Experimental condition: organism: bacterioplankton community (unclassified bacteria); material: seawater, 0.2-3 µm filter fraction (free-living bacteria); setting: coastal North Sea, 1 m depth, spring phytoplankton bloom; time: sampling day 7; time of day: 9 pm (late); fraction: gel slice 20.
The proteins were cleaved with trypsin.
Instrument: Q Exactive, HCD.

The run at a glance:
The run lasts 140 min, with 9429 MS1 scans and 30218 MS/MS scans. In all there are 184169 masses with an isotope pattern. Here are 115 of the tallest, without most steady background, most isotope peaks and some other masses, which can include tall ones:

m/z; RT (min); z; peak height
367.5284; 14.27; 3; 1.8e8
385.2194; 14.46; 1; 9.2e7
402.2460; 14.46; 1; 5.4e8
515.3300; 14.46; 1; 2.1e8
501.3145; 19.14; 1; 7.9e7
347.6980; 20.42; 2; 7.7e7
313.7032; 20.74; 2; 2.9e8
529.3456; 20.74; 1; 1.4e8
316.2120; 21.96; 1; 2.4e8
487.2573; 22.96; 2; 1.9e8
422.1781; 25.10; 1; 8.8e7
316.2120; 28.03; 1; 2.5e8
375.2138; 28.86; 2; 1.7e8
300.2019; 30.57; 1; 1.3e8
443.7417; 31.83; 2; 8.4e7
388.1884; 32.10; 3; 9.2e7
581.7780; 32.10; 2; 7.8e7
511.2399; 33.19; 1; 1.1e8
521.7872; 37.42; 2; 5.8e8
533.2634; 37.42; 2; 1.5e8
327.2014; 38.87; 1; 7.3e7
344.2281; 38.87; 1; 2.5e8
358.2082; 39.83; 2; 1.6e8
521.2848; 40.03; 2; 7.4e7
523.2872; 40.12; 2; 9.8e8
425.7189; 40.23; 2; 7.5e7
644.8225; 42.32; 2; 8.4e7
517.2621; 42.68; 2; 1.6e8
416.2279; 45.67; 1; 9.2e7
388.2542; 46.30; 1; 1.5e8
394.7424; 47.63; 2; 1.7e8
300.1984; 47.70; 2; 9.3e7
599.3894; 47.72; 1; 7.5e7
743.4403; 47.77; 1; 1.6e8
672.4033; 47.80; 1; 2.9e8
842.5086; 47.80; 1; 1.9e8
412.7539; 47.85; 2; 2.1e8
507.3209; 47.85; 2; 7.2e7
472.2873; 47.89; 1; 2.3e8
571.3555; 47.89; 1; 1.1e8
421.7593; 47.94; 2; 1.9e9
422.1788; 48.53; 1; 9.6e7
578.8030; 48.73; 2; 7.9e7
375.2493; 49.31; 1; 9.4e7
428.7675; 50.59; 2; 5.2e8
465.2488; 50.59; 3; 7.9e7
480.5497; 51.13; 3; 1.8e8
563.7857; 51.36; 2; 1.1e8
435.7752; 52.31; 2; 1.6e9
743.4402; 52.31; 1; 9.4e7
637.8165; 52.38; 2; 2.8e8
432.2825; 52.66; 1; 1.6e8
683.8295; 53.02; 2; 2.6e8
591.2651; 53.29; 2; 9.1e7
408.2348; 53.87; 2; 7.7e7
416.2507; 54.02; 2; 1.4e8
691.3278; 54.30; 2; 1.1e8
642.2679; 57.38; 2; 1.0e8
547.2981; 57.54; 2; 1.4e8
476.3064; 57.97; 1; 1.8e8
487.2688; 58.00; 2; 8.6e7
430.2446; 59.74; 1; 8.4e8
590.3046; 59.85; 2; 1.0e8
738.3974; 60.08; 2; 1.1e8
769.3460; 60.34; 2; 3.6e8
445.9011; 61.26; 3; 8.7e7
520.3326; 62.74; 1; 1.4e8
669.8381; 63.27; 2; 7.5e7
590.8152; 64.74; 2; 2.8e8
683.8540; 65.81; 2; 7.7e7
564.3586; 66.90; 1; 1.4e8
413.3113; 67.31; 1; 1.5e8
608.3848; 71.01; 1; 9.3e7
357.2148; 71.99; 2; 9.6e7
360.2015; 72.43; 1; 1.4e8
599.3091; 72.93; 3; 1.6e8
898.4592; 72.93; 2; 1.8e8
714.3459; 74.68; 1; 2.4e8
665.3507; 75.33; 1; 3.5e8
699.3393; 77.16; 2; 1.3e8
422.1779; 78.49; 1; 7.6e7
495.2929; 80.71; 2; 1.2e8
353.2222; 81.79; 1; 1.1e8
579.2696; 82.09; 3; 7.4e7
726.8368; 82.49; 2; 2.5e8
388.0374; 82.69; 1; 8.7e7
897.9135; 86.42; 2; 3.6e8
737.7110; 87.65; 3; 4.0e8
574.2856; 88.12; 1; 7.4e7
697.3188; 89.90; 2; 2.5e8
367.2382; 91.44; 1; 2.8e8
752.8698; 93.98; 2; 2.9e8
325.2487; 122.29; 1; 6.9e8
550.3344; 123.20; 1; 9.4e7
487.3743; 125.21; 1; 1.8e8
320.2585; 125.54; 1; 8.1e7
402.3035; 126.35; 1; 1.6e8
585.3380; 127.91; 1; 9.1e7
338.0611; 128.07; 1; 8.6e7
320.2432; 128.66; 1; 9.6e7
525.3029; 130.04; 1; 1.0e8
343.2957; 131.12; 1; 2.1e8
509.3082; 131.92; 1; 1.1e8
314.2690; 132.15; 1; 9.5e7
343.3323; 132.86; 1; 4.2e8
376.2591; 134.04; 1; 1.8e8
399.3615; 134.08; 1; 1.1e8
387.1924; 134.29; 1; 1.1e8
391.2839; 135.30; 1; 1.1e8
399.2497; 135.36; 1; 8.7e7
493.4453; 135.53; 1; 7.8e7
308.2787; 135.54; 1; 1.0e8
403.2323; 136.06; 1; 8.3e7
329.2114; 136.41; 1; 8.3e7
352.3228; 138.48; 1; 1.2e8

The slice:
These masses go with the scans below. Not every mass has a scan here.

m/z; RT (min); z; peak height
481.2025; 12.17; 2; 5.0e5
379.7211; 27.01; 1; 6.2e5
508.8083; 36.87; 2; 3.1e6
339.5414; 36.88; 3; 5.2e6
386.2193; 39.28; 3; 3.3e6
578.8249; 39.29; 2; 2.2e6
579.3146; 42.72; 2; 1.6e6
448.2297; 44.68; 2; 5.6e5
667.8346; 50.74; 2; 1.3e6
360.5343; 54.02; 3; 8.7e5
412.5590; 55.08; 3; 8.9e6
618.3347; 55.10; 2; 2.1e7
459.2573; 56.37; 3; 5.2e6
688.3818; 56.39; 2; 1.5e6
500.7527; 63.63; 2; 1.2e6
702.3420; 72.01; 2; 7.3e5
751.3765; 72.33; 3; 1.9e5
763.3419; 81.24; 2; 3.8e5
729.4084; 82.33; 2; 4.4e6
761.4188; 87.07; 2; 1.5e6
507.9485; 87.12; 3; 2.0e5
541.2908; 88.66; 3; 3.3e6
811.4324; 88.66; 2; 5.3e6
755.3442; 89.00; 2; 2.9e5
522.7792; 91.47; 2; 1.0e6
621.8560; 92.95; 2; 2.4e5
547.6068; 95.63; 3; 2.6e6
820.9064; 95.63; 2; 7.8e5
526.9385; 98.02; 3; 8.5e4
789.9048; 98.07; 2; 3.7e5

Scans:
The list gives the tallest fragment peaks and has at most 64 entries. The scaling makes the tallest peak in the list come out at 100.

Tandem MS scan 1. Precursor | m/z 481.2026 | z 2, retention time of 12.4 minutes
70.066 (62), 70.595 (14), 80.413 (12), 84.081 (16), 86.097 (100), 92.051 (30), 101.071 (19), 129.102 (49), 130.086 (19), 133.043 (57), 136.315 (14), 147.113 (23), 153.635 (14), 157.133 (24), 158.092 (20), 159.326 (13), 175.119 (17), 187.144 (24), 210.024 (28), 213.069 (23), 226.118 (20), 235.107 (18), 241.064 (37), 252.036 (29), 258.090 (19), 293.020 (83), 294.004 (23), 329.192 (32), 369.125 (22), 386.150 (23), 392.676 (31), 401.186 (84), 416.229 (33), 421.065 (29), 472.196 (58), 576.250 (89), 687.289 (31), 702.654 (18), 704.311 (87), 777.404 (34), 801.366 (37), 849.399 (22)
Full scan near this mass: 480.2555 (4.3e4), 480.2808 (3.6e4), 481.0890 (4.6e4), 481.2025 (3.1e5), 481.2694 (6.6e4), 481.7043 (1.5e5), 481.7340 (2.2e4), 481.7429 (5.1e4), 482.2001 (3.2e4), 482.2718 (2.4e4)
First choice: C[Carbamidomethyl]PQC[Carbamidomethyl]SGPR
How sure: near certain, 99%
Not ruled out: nothing close
Explained peaks: 576.25 -> y5, 704.31 -> y6, 401.19 -> y7++, 70.07 -> immonium P, 472.20 -> precursor-H2O++, 133.04 -> a1, 801.37 -> y7, 416.23 -> y4, 329.19 -> y3, 392.68 -> y7-NH3++, 687.29 -> y6-NH3, 386.15 -> b3, 369.13 -> b3-NH3, 226.12 -> int PQ, 158.09 -> y1-NH3, 258.09 -> b2, 101.07 -> immonium Q, 175.12 -> y1

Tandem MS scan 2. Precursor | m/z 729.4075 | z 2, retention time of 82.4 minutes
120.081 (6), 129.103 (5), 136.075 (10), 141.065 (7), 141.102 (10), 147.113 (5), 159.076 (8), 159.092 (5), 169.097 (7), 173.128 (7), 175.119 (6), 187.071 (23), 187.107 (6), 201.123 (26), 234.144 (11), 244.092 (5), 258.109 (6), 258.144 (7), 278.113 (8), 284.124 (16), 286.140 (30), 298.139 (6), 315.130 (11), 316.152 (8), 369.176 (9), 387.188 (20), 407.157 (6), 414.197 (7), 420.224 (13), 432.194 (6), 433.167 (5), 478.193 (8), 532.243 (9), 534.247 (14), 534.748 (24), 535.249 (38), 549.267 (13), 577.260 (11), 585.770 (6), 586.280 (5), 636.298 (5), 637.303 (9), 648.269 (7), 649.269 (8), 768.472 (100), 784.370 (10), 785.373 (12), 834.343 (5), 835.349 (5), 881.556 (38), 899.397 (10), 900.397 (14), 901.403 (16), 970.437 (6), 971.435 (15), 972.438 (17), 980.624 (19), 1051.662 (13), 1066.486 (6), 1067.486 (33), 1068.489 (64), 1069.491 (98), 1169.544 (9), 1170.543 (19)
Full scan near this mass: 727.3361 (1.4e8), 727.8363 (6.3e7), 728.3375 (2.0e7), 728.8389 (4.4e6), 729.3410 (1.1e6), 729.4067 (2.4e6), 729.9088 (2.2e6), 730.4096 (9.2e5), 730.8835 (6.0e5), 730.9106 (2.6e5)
First choice: YGGEAVIPGNIIVR
How sure: very likely, 90%
Not ruled out: nothing close
Explained peaks: 768.47 -> y7, 881.56 -> y8, 980.62 -> y9, 1051.66 -> y10, 549.27 -> a6, 315.13 -> int GGEA, 577.26 -> b6, 136.08 -> immonium Y, 478.19 -> b5, 278.11 -> b3, 407.16 -> b4, 175.12 -> y1, 258.11 -> int GEA, 244.09 -> int GGE

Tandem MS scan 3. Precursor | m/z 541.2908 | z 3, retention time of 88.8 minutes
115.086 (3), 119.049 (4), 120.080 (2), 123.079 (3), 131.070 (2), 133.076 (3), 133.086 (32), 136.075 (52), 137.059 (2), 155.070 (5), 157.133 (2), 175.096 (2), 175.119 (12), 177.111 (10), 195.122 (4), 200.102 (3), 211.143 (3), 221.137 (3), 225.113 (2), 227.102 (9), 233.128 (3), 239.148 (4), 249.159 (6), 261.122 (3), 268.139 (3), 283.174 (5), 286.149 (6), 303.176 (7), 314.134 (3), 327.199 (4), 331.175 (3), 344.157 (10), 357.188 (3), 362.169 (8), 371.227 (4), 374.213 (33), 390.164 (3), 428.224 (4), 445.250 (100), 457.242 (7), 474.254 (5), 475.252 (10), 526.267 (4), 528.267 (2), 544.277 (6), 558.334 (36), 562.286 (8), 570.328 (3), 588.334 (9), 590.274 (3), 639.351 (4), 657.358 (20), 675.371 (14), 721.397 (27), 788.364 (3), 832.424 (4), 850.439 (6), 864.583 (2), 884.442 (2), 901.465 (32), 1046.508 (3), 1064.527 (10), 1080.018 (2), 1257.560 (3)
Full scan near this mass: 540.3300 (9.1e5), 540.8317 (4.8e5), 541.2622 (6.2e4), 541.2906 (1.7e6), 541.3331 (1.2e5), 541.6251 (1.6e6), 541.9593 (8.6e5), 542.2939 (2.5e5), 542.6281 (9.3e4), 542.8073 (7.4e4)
First choice: LPYTLSPEYLAAQR
How sure: near certain, 99%
Not ruled out: nothing close
Explained peaks: 445.25 -> y4, 136.08 -> immonium Y, 558.33 -> y5, 901.47 -> b8, 721.40 -> y6, 657.36 -> b6-H2O, 675.37 -> b6, 175.12 -> y1, 344.16 -> int PYT-H2O, 1064.53 -> b9, 475.25 -> b4, 227.10 -> int PE, 588.33 -> b5, 362.17 -> int PYT, 562.29 -> int PYTLS, 457.24 -> b4-H2O, 303.18 -> y2, 850.44 -> y7, 286.15 -> y2-NH3, 474.25 -> y8++, 428.22 -> y4-NH3, 832.42 -> y7-H2O, 261.12 -> int PY, 211.14 -> b2, 1046.51 -> b9-H2O, 390.16 -> int PEY, 200.10 -> int AQ, 233.13 -> int PY-CO, 570.33 -> b5-H2O, 314.13 -> int SPE, 357.19 -> y3-NH3

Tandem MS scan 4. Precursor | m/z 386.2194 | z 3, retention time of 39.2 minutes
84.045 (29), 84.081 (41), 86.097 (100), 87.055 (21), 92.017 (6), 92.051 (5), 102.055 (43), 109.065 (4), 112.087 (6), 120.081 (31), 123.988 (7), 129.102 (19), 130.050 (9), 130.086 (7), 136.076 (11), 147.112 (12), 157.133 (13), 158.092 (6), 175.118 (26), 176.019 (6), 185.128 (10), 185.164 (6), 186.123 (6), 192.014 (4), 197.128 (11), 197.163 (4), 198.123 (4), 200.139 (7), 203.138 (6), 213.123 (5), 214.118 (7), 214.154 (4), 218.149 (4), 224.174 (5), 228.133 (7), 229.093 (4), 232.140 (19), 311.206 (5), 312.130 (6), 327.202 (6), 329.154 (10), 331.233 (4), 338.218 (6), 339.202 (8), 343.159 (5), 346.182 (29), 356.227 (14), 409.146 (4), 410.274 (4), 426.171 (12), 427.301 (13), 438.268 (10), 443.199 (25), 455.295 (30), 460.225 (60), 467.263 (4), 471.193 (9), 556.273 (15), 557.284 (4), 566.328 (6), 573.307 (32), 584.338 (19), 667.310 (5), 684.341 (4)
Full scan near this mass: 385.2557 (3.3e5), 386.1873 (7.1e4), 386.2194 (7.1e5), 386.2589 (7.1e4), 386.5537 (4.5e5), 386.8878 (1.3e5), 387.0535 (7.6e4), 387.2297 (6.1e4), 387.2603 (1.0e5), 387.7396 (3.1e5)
First choice: KLNVELNNGR
How sure: near certain, 99%
Not ruled out: nothing close
Explained peaks: 86.10 -> immonium L/I, 460.23 -> y4, 102.06 -> immonium E, 84.08 -> immonium K-NH3, 573.31 -> y5, 455.30 -> b4, 346.18 -> y3, 84.05 -> immonium E-H2O, 175.12 -> y1, 443.20 -> y4-NH3, 87.06 -> immonium N, 232.14 -> y2, 584.34 -> b5, 356.23 -> b3, 427.30 -> a4, 329.15 -> y3-NH3, 438.27 -> b4-NH3, 339.20 -> b3-NH3, 200.14 -> int LN-CO, 228.13 -> int LN, 214.12 -> int NV, 158.09 -> y1-NH3, 112.09 -> immonium R-NH3, 566.33 -> b5-H2O, 327.20 -> int LNV, 338.22 -> b3-H2O, 186.12 -> int NV-CO, 224.17 -> b2-H2O, 343.16 -> int NVE, 229.09 -> int NN, 684.34 -> y6-H2O

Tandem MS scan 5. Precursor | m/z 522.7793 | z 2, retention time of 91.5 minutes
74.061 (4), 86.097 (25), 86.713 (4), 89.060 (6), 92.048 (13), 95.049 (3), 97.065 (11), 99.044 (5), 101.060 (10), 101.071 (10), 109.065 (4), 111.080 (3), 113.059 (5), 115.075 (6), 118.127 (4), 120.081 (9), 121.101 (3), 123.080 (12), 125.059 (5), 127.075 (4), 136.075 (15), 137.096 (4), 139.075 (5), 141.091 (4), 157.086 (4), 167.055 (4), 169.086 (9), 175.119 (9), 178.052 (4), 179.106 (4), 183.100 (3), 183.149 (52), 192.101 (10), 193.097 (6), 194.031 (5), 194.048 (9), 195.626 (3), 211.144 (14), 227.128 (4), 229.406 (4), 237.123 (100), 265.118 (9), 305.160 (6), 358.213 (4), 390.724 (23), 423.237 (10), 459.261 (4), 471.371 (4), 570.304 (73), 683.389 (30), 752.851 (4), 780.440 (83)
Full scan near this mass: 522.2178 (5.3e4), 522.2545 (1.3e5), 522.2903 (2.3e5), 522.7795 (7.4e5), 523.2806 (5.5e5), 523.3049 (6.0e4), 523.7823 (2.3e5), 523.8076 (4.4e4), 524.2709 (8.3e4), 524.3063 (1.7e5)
First choice: TYPIFTFR
How sure: very likely, 95%
Not ruled out: nothing close
Explained peaks: 237.12 -> a2, 780.44 -> y6, 570.30 -> y4, 183.15 -> int PI-CO, 683.39 -> y5, 86.10 -> immonium L/I, 390.72 -> y6++, 136.08 -> immonium Y, 211.14 -> int PI, 423.24 -> y3, 120.08 -> immonium F, 175.12 -> y1, 265.12 -> b2, 305.16 -> y2-NH3, 358.21 -> int PIF, 74.06 -> a1, 459.26 -> int PIFT

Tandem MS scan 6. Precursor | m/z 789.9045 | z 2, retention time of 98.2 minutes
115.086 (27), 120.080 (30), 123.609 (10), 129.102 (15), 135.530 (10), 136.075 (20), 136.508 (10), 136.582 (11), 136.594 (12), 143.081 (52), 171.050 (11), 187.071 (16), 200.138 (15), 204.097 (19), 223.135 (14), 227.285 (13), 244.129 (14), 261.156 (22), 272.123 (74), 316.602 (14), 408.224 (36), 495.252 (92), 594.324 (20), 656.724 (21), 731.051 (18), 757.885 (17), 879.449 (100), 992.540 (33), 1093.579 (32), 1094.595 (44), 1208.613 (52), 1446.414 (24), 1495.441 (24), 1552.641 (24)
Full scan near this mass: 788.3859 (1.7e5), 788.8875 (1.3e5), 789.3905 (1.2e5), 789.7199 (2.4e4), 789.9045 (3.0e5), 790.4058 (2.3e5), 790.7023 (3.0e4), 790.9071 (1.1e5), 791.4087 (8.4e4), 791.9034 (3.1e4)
First choice: AAEVDTLGDLVSFNK
How sure: near certain, 99%
Not ruled out: nothing close
Explained peaks: 879.45 -> y8, 495.25 -> y4, 272.12 -> b3, 1208.61 -> y11, 143.08 -> b2, 408.22 -> y3, 992.54 -> y9, 1093.58 -> y10, 120.08 -> immonium F, 115.09 -> a2, 261.16 -> y2, 594.32 -> y5, 129.10 -> y1-H2O, 244.13 -> a3

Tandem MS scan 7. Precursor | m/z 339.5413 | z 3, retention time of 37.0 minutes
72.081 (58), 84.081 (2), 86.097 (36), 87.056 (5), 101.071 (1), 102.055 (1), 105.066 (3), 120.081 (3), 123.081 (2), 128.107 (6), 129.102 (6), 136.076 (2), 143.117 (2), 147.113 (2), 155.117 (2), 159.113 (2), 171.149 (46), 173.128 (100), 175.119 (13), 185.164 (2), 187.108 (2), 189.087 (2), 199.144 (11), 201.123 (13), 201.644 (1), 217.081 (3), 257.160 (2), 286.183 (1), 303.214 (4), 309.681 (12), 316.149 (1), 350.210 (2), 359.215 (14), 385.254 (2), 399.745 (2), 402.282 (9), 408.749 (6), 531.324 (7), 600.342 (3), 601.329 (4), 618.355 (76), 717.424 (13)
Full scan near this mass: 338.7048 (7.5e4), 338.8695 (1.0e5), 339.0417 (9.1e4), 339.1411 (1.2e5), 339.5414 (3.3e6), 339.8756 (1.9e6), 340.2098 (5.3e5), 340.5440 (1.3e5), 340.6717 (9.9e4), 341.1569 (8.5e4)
First choice: SIVVSEVKR
How sure: near certain, 99%
Not ruled out: nothing close
Explained peaks: 173.13 -> a2, 618.36 -> y5, 72.08 -> immonium V, 171.15 -> int VV-CO, 86.10 -> immonium L/I, 359.22 -> y6++, 175.12 -> y1, 717.42 -> y6, 201.12 -> b2, 309.68 -> y5++, 199.14 -> int VV, 402.28 -> y3, 531.32 -> y4, 408.75 -> y7++, 303.21 -> y2, 601.33 -> y5-NH3, 217.08 -> int SE, 600.34 -> y5-H2O, 84.08 -> immonium K-NH3, 257.16 -> y4-H2O++, 159.11 -> int VS-CO, 385.25 -> y3-NH3, 189.09 -> int SE-CO, 399.75 -> y7-H2O++, 350.21 -> y6-H2O++, 187.11 -> int VS, 102.06 -> immonium E, 316.15 -> int VSE, 201.64 -> y3++, 286.18 -> y2-NH3

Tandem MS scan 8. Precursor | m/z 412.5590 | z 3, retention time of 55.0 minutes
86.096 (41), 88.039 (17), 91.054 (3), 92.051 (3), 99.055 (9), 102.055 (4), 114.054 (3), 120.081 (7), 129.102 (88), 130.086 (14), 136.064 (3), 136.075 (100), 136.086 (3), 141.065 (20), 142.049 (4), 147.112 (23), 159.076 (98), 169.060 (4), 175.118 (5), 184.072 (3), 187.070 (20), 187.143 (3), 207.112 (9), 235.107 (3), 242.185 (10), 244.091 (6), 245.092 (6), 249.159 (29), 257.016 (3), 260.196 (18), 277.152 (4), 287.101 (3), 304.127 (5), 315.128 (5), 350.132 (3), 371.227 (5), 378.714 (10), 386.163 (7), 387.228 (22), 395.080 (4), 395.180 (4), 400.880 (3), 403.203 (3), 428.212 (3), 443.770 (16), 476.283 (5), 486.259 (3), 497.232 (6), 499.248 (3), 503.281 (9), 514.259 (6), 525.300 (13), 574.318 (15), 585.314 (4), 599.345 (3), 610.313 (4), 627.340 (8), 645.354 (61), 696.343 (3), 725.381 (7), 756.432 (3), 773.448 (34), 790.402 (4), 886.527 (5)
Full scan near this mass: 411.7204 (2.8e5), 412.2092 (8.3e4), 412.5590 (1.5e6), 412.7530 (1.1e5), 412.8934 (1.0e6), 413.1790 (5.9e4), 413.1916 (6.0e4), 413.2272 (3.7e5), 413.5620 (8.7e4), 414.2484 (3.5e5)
First choice: DAYLKAANELK
How sure: near certain, 99%
Not ruled out: nothing close
Explained peaks: 136.08 -> immonium Y, 159.08 -> a2, 129.10 -> y1-H2O, 645.35 -> y6, 86.10 -> immonium L/I, 773.45 -> y7, 249.16 -> int YL-CO, 147.11 -> y1, 387.23 -> y7++, 187.07 -> b2, 260.20 -> y2, 88.04 -> a1, 443.77 -> y8++, 574.32 -> y5, 130.09 -> y1-NH3, 525.30 -> y9++, 242.19 -> y2-H2O, 378.71 -> y7-NH3++, 503.28 -> y4, 207.11 -> int AY-CO, 627.34 -> y6-H2O, 386.16 -> int AANE, 244.09 -> int NE, 886.53 -> y8, 371.23 -> y3-H2O, 315.13 -> int ANE, 476.28 -> int AYLK, 277.15 -> int YL, 102.06 -> immonium E, 169.06 -> b2-H2O, 235.11 -> int AY, 428.21 -> int ANEL, 350.13 -> b3

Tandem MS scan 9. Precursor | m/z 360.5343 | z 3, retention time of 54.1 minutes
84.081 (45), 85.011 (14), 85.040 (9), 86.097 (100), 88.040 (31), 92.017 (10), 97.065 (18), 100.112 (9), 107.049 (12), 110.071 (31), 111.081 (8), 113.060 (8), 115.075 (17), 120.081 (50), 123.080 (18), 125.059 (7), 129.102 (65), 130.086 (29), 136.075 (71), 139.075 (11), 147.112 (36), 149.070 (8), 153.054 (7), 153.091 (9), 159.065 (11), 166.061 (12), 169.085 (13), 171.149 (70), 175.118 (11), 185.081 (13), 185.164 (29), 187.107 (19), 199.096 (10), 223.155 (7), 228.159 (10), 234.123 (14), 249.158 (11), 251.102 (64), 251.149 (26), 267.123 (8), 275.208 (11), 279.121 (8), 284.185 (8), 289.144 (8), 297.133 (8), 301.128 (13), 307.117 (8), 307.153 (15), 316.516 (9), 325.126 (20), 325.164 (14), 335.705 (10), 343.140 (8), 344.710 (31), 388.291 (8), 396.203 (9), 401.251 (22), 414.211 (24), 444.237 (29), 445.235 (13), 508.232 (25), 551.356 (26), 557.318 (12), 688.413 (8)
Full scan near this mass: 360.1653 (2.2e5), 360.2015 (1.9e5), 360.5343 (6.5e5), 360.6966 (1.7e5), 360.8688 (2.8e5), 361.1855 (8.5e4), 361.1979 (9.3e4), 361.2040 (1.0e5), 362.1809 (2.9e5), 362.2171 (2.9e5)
First choice: not identified

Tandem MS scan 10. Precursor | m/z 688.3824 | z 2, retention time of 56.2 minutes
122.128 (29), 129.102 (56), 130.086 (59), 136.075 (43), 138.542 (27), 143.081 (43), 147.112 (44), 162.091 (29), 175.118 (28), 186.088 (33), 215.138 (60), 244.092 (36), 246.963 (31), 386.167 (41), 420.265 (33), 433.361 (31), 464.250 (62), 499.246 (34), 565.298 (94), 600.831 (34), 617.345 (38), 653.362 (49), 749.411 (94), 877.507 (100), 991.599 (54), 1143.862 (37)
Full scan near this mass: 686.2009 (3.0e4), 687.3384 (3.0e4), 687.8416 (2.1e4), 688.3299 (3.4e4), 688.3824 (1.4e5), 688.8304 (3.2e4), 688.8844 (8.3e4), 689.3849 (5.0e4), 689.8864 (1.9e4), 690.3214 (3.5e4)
First choice: AANELKLATGPYK
How sure: near certain, 99%
Not ruled out: nothing close
Explained peaks: 877.51 -> y8, 565.30 -> y5, 749.41 -> y7, 464.25 -> y4, 130.09 -> y1-NH3, 129.10 -> y1-H2O, 147.11 -> y1, 143.08 -> b2, 136.08 -> immonium Y, 386.17 -> b4, 617.35 -> y11++, 244.09 -> int NE, 499.25 -> b5, 186.09 -> int AN

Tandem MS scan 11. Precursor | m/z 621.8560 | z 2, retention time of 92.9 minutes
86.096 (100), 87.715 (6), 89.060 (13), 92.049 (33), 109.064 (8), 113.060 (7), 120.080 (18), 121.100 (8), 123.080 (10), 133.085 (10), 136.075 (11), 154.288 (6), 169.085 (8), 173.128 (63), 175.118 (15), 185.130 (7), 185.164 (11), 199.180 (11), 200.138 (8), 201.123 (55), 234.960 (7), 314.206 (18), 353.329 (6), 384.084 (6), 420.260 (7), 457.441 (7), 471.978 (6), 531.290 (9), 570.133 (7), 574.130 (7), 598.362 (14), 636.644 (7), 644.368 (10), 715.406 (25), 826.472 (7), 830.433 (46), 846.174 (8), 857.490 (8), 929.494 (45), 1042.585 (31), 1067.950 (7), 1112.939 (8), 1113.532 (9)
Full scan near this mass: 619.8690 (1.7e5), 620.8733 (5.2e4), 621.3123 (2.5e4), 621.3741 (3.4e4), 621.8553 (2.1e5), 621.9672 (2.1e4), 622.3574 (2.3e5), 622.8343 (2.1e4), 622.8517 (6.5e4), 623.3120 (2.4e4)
First choice: SIIVDALNIER
How sure: near certain, 99%
Not ruled out: nothing close
Explained peaks: 86.10 -> immonium L/I, 173.13 -> a2, 201.12 -> b2, 830.43 -> y7, 929.49 -> y8, 1042.59 -> y9, 715.41 -> y6, 314.21 -> b3, 175.12 -> y1, 644.37 -> y5, 531.29 -> y4

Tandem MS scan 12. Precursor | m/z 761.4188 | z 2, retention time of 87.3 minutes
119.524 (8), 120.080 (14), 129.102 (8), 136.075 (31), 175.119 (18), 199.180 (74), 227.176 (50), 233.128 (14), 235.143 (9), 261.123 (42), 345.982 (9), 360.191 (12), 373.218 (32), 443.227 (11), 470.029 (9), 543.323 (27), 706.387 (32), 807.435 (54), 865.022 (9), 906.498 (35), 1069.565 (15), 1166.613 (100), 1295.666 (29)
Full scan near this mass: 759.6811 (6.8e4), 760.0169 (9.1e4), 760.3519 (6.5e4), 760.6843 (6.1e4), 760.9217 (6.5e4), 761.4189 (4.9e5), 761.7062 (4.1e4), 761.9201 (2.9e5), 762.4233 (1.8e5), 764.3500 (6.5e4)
First choice: LIEPYVTYGIPTR
How sure: near certain, 99%
Not ruled out: nothing close
Explained peaks: 1166.61 -> y10, 199.18 -> a2, 807.44 -> y7, 227.18 -> b2, 261.12 -> int PY, 906.50 -> y8, 706.39 -> y6, 373.22 -> y3, 136.08 -> immonium Y, 1295.67 -> y11, 543.32 -> y5, 175.12 -> y1, 1069.57 -> y9, 233.13 -> int PY-CO, 360.19 -> int PYV

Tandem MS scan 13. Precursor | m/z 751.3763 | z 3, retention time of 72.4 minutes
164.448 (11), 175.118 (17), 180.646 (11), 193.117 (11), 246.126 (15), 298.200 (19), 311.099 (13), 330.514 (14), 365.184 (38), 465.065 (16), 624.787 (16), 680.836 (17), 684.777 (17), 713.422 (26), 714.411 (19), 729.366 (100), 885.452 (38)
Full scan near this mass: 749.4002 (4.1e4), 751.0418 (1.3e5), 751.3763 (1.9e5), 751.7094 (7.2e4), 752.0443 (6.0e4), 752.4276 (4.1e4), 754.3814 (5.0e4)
First choice: C[Carbamidomethyl]LNGLKETYSSLGVPANSNAR selected as M+1
How sure: toss-up, 60%
Not ruled out: nothing close
Explained peaks: 729.37 -> y7, 885.45 -> y9, 365.18 -> y7++, 175.12 -> y1, 246.13 -> a2

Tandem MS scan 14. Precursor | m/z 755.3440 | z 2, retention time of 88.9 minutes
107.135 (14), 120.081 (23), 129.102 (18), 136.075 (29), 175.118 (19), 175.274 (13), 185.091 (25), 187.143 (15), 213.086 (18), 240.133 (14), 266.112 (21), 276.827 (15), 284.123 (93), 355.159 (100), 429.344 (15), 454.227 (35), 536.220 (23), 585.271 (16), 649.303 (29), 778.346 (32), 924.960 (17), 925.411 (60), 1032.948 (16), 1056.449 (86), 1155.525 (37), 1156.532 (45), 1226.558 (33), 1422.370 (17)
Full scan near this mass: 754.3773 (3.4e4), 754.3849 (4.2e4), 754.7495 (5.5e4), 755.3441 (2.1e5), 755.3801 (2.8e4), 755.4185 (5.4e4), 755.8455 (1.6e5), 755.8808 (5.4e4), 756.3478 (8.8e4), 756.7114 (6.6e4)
First choice: DPAAVM[Oxidation]FEINAC[Carbamidomethyl]R
How sure: very likely, 90%
Not ruled out: nothing close
Explained peaks: 355.16 -> b4, 284.12 -> b3, 1056.45 -> y8, 1156.53 -> y9 13C, 1155.53 -> y9, 454.23 -> b5, 1226.56 -> y10, 649.30 -> y11++, 185.09 -> a2, 120.08 -> immonium F, 266.11 -> b3-H2O, 175.12 -> y1, 213.09 -> b2, 240.13 -> int PAA

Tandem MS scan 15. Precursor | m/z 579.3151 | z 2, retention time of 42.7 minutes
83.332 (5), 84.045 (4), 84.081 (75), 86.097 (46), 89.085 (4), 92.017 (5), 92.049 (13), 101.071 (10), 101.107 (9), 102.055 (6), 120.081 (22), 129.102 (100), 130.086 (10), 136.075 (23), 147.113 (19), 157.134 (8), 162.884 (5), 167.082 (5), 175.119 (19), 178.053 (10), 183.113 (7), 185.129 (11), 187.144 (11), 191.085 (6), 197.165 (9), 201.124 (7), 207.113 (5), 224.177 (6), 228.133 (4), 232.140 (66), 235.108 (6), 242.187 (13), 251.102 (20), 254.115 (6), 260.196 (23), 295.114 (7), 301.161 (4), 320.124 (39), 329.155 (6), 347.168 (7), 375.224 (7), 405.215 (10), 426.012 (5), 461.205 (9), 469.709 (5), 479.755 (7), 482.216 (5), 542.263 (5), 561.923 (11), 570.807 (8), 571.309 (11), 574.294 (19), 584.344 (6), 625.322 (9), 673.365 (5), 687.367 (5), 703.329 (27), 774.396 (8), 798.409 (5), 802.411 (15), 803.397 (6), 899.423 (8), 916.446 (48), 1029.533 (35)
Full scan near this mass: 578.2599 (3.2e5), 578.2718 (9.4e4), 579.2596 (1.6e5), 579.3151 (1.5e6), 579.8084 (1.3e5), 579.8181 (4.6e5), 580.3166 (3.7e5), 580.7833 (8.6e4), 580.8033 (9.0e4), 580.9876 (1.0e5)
Against scan 4, this peptide measures about 0.98 Da heavier. The peaks in common include that scan's b5, y1 and y2. Shifted by that mass: scan 4's y3 to 347.17, y4 to 461.21, y5 to 574.29.
First choice: KLNVELNN[Deamidated]GR
How sure: near certain, 98%
Not ruled out: nothing close
Explained peaks: 84.08 -> immonium K-NH3, 232.14 -> y2, 916.45 -> y8, 86.10 -> immonium L/I, 1029.53 -> y9, 703.33 -> y6, 574.29 -> y5, 175.12 -> y1, 802.41 -> y7, 242.19 -> b2, 571.31 -> precursor-NH3++ 13C, 101.11 -> a1, 461.21 -> y4, 570.81 -> precursor-NH3++, 899.42 -> y8-NH3, 347.17 -> y3, 224.18 -> b2-H2O, 329.16 -> y3-H2O, 102.06 -> immonium E, 584.34 -> b5, 84.05 -> immonium E-H2O

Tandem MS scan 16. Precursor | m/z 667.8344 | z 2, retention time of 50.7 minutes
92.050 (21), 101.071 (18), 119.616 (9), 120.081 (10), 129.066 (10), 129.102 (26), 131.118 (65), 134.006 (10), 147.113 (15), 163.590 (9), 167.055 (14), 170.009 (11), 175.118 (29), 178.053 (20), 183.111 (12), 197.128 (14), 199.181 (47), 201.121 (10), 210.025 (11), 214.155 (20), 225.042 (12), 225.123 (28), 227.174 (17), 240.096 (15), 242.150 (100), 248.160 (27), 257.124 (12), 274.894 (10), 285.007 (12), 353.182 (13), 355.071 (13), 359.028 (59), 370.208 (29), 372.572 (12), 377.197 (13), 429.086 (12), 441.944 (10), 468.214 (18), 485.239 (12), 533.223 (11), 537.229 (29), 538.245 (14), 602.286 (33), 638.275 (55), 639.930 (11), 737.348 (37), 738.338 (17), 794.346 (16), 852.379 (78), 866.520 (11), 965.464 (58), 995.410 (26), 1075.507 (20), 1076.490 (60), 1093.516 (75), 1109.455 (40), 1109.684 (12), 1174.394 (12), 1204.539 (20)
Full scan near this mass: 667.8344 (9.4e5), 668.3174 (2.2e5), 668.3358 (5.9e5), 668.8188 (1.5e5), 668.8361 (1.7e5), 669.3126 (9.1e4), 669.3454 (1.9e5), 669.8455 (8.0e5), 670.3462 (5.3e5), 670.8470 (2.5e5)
First choice: IQQLDVTC[Carbamidomethyl]ETK
How sure: near certain, 99%
Not ruled out: nothing close
Explained peaks: 242.15 -> b2, 852.38 -> y7, 1093.52 -> y9, 1076.49 -> y9-NH3, 965.46 -> y8, 638.28 -> y5, 737.35 -> y6, 602.29 -> y10-H2O++, 370.21 -> b3, 537.23 -> y4, 225.12 -> b2-NH3, 248.16 -> y2, 129.10 -> y1-H2O, 1075.51 -> y9-H2O, 214.16 -> a2, 1204.54 -> y10-NH3, 101.07 -> immonium Q, 147.11 -> y1, 353.18 -> b3-NH3, 377.20 -> y3, 183.11 -> int VT-H2O, 257.12 -> int QQ, 201.12 -> int VT

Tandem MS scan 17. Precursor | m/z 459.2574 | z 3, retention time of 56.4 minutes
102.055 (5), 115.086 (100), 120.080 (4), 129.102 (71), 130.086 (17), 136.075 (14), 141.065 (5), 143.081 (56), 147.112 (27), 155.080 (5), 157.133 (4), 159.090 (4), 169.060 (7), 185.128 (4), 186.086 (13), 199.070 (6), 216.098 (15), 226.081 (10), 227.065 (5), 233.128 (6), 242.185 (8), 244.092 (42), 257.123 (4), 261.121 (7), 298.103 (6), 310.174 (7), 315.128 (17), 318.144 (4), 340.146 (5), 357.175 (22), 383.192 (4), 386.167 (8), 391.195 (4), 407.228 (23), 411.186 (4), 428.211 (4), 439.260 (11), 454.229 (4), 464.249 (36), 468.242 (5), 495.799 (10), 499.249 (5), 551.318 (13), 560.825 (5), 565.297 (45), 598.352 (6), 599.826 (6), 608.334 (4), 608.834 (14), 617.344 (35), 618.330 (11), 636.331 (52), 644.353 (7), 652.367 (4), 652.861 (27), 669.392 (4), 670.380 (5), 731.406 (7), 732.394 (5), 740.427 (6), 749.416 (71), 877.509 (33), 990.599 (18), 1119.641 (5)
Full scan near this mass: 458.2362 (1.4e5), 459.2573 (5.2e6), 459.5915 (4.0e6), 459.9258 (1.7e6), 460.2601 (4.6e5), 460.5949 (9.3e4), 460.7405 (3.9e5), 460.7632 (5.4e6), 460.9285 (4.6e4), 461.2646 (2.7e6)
The same neutral mass as scan 10, in a different charge state and at about the same time. Shared peaks include scan 10's b4, b5, y1, y4, y5, y7, y8 and y11++.
First choice: AANELKLATGPYK
How sure: near certain, 99%
Not ruled out: nothing close
Explained peaks: 115.09 -> a2, 749.42 -> y7, 129.10 -> y1-H2O, 143.08 -> b2, 636.33 -> y6, 565.30 -> y5, 244.09 -> int NE, 464.25 -> y4, 617.34 -> y11++, 877.51 -> y8, 652.86 -> y12++, 147.11 -> y1, 407.23 -> y3, 357.18 -> int NEL, 990.60 -> y9, 315.13 -> int ANE, 130.09 -> y1-NH3, 216.10 -> int NE-CO, 608.83 -> y11-NH3++, 136.08 -> immonium Y, 551.32 -> y10-H2O++, 186.09 -> int AN, 439.26 -> y8++, 226.08 -> int NE-H2O, 495.80 -> y9++, 242.19 -> int LK, 386.17 -> b4, 261.12 -> int PY, 310.17 -> y2, 731.41 -> y7-H2O, 644.35 -> y12-NH3++, 233.13 -> int PY-CO, 740.43 -> b7, 499.25 -> b5, 102.06 -> immonium E, 1119.64 -> y10, 732.39 -> y7-NH3, 155.08 -> int GP, 157.13 -> int LA-CO, 185.13 -> int LA, 428.21 -> int ANEL, 257.12 -> b3, 608.33 -> y11-H2O++, 318.14 -> int GPY

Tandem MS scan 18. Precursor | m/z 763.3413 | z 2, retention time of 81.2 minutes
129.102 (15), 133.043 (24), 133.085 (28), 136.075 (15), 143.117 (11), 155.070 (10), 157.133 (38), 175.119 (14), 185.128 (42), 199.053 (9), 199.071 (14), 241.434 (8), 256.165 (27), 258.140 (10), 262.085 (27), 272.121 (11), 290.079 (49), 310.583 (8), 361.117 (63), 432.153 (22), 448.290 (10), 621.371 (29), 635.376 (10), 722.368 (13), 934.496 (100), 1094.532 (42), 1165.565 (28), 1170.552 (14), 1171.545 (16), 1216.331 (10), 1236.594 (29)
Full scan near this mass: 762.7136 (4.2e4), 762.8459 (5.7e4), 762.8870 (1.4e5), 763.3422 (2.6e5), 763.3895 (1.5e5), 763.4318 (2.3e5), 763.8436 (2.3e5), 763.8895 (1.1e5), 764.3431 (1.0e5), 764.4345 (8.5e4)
First choice: C[Carbamidomethyl]EAAC[Carbamidomethyl]PTDFLSVR
How sure: near certain, 99%
Not ruled out: nothing close
Explained peaks: 934.50 -> y8, 361.12 -> b3, 290.08 -> b2, 1094.53 -> y9, 1236.59 -> y11, 621.37 -> y5, 1165.57 -> y10, 262.09 -> a2, 133.04 -> a1, 432.15 -> b4, 175.12 -> y1, 272.12 -> int EAA

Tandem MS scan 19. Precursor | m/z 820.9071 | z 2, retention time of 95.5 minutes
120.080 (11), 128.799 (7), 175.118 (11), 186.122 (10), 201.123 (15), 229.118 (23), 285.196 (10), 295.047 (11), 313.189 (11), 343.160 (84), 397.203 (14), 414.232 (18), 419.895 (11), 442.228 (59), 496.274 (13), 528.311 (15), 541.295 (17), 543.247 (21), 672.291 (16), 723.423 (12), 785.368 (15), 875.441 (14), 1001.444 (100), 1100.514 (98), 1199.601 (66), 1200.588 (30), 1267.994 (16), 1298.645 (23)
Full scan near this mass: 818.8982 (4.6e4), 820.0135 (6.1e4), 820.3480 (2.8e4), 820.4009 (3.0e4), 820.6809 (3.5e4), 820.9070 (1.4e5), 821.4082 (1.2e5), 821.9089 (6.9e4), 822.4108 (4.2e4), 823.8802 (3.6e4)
First choice: DLNVVVSELEAC[Carbamidomethyl]HR
How sure: near certain, 99%
Not ruled out: nothing close
Explained peaks: 1001.44 -> y8, 1100.51 -> y9, 343.16 -> b3, 1199.60 -> y10, 442.23 -> b4, 229.12 -> b2, 1298.65 -> y11, 543.25 -> y4, 414.23 -> a4, 541.30 -> b5, 672.29 -> y5, 785.37 -> y6, 201.12 -> a2, 313.19 -> int NVV, 175.12 -> y1

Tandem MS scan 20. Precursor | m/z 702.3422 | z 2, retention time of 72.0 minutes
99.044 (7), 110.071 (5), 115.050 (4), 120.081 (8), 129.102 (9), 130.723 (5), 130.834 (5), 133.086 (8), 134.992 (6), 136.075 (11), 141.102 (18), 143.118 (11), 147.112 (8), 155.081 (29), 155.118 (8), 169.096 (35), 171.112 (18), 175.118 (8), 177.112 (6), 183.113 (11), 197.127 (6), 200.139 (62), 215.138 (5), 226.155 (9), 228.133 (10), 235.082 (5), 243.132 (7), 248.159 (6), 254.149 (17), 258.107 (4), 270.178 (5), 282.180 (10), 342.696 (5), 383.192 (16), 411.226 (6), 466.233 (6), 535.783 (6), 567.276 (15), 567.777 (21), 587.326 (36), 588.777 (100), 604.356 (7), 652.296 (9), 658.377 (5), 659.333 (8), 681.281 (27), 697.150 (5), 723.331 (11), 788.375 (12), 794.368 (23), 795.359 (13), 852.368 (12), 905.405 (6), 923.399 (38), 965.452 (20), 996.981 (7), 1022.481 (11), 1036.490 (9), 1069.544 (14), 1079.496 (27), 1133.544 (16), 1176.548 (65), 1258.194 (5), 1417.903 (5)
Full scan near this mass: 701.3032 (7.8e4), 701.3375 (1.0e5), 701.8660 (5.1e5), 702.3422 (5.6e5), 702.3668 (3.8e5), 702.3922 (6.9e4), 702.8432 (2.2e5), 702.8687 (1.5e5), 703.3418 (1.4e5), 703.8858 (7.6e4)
First choice: NLPGVELC[Carbamidomethyl]C[Carbamidomethyl]VSR
How sure: near certain, 99%
Not ruled out: nothing close
Explained peaks: 588.78 -> y10++, 1176.55 -> y10, 200.14 -> a2, 923.40 -> y7, 155.08 -> int PG, 681.28 -> y5, 1079.50 -> y9, 794.37 -> y6, 254.15 -> int PGV, 383.19 -> int PGVE, 1022.48 -> y8, 228.13 -> b2, 175.12 -> y1, 243.13 -> int EL, 905.41 -> y7-H2O, 215.14 -> int EL-CO
Looks chimeric with: GLVPAIEAADAM[Oxidation]TK/2 at m/z 701.87, with 147.11 -> y1, 171.11 -> b2, 248.16 -> y2, 466.23 -> y4, 652.30 -> y6, 723.33 -> y7, 1036.49 -> y10, 1133.54 -> y11

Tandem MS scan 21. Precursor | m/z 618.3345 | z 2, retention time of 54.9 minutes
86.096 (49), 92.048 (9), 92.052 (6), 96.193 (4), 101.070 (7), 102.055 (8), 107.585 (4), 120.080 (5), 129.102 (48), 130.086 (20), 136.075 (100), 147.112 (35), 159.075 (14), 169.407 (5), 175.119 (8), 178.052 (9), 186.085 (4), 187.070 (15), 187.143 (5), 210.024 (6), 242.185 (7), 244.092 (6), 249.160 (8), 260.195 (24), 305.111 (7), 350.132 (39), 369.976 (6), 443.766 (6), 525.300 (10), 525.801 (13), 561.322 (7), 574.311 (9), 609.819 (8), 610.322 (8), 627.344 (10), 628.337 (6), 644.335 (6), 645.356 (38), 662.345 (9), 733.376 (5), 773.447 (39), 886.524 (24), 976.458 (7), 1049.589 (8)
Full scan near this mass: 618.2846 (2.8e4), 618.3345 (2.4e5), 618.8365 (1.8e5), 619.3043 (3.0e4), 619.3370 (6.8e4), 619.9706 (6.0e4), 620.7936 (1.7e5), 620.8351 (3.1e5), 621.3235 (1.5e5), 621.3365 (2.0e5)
The same neutral mass as scan 8, in a different charge state and at about the same time. The peaks in common include that scan's y1, y2, y5, y6, y7, y8, y8++ and y9++.
First choice: DAYLKAANELK
How sure: near certain, 99%
Not ruled out: nothing close
Explained peaks: 136.08 -> immonium Y, 86.10 -> immonium L/I, 129.10 -> y1-H2O, 350.13 -> b3, 773.45 -> y7, 645.36 -> y6, 147.11 -> y1, 886.52 -> y8, 260.20 -> y2, 130.09 -> y1-NH3, 187.07 -> b2, 159.08 -> a2, 525.80 -> y9++ 13C, 525.30 -> y9++, 627.34 -> y6-H2O, 574.31 -> y5, 662.35 -> b6, 1049.59 -> y9, 102.06 -> immonium E, 610.32 -> precursor-NH3++ 13C, 609.82 -> precursor-NH3++, 242.19 -> y2-H2O, 976.46 -> b9, 443.77 -> y8++, 644.34 -> b6-H2O, 244.09 -> int NE, 733.38 -> b7, 186.09 -> int AN

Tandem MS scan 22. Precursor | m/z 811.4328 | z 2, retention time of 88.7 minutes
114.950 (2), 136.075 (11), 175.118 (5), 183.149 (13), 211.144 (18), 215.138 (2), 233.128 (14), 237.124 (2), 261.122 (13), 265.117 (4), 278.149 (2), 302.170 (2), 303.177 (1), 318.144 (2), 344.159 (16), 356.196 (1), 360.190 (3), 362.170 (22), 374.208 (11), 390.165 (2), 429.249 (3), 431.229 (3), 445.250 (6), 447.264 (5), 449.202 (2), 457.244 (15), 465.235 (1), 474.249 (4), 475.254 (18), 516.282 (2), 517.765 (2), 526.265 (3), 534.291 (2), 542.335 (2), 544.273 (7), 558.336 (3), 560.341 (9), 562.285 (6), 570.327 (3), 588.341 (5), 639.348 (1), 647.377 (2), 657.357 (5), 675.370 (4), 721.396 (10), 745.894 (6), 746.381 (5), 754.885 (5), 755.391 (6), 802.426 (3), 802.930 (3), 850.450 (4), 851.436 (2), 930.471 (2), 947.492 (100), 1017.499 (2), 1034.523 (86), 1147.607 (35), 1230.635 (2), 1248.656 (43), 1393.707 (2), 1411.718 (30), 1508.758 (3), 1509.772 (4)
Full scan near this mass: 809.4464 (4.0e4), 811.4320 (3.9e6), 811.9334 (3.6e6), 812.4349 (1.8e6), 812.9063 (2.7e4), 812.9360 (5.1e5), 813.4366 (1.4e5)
The same neutral mass as scan 3, in a different charge state and at about the same time. Recurring here: that scan's b5, b6, y1, y2, y4, y5, y6 and y8++.
First choice: LPYTLSPEYLAAQR
How sure: near certain, 99%
Not ruled out: nothing close
Explained peaks: 947.49 -> y8, 1034.52 -> y9, 1248.66 -> b11, 1147.61 -> y10, 1411.72 -> y12, 362.17 -> int PYT, 475.25 -> b4, 211.14 -> b2, 344.16 -> int PYT-H2O, 457.24 -> b4-H2O, 233.13 -> int PY-CO, 261.12 -> int PY, 183.15 -> a2, 136.08 -> immonium Y, 374.21 -> b3, 721.40 -> y6, 560.34 -> a5, 562.29 -> int PYTLS, 445.25 -> y4, 755.39 -> y13++ 13C, 754.89 -> y13++, 175.12 -> y1, 746.38 -> y13-NH3++, 588.34 -> b5, 657.36 -> b6-H2O, 474.25 -> y8++, 265.12 -> int YT, 675.37 -> b6, 1509.77 -> y13 13C, 1508.76 -> y13, 570.33 -> b5-H2O, 802.93 -> precursor-H2O++ 13C, 558.34 -> y5, 802.43 -> precursor-H2O++, 930.47 -> y8-NH3, 1393.71 -> y12-H2O, 1230.64 -> b11-H2O, 237.12 -> int YT-CO, 215.14 -> int TL, 302.17 -> int TLS, 517.77 -> y9++, 390.17 -> int PEY, 1017.50 -> y9-NH3, 647.38 -> a6, 356.20 -> b3-H2O, 303.18 -> y2, 465.24 -> int YTLS

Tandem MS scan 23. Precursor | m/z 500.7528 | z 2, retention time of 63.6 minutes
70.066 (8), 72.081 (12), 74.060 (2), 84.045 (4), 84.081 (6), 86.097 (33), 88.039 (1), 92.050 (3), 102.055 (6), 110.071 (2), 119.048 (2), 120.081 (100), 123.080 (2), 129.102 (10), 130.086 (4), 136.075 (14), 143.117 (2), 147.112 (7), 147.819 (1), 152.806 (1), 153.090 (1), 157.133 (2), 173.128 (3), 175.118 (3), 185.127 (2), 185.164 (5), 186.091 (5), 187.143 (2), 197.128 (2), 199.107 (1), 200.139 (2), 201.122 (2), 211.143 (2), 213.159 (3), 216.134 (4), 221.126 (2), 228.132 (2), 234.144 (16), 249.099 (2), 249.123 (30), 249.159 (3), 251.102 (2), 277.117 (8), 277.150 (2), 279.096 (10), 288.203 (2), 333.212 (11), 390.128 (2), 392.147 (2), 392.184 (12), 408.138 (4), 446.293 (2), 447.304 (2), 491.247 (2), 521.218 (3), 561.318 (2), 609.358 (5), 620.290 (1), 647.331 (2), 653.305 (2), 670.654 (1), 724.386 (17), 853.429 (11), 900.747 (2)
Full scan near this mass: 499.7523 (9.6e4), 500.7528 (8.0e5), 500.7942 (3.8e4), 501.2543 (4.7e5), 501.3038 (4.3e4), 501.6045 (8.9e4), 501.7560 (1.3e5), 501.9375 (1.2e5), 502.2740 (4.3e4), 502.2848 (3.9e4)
First choice: FEDYLVSK
How sure: near certain, 99%
Not ruled out: nothing close
Explained peaks: 120.08 -> immonium F, 86.10 -> immonium L/I, 249.12 -> a2, 724.39 -> y6, 234.14 -> y2, 136.08 -> immonium Y, 72.08 -> immonium V, 853.43 -> y7, 333.21 -> y3, 279.10 -> int DY, 129.10 -> y1-H2O, 277.12 -> b2, 147.11 -> y1, 102.06 -> immonium E, 84.08 -> immonium K-NH3, 185.16 -> int LV-CO, 609.36 -> y5, 408.14 -> int EDY, 216.13 -> y2-H2O, 130.09 -> y1-NH3, 84.05 -> immonium E-H2O, 213.16 -> int LV, 446.29 -> y4, 491.25 -> int DYLV, 392.15 -> b3, 390.13 -> int EDY-H2O, 251.10 -> int DY-CO, 88.04 -> immonium D

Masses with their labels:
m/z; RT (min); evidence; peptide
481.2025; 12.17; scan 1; C[Carbamidomethyl]PQC[Carbamidomethyl]SGPR
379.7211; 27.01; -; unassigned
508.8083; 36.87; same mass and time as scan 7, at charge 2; SIVVSEVKR
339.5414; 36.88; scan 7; SIVVSEVKR
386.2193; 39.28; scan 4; KLNVELNNGR
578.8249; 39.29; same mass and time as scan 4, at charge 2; KLNVELNNGR
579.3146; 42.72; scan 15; KLNVELNN[Deamidated]GR
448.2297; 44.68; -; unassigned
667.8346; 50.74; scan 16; IQQLDVTC[Carbamidomethyl]ETK
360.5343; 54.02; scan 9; unassigned
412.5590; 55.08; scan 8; DAYLKAANELK
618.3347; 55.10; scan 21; DAYLKAANELK
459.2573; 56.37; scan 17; AANELKLATGPYK
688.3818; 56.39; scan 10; AANELKLATGPYK
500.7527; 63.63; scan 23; FEDYLVSK
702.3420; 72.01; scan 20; NLPGVELC[Carbamidomethyl]C[Carbamidomethyl]VSR
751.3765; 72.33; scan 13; C[Carbamidomethyl]LNGLKETYSSLGVPANSNAR selected as M+1 (uncertain)
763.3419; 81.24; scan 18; C[Carbamidomethyl]EAAC[Carbamidomethyl]PTDFLSVR
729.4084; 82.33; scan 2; YGGEAVIPGNIIVR
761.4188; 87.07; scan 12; LIEPYVTYGIPTR
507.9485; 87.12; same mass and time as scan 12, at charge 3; LIEPYVTYGIPTR
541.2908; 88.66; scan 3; LPYTLSPEYLAAQR
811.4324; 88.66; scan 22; LPYTLSPEYLAAQR
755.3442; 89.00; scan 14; DPAAVM[Oxidation]FEINAC[Carbamidomethyl]R
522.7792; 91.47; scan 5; TYPIFTFR
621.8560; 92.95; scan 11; SIIVDALNIER
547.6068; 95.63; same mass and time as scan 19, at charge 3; DLNVVVSELEAC[Carbamidomethyl]HR
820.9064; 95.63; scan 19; DLNVVVSELEAC[Carbamidomethyl]HR
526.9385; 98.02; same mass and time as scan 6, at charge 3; AAEVDTLGDLVSFNK
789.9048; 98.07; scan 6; AAEVDTLGDLVSFNK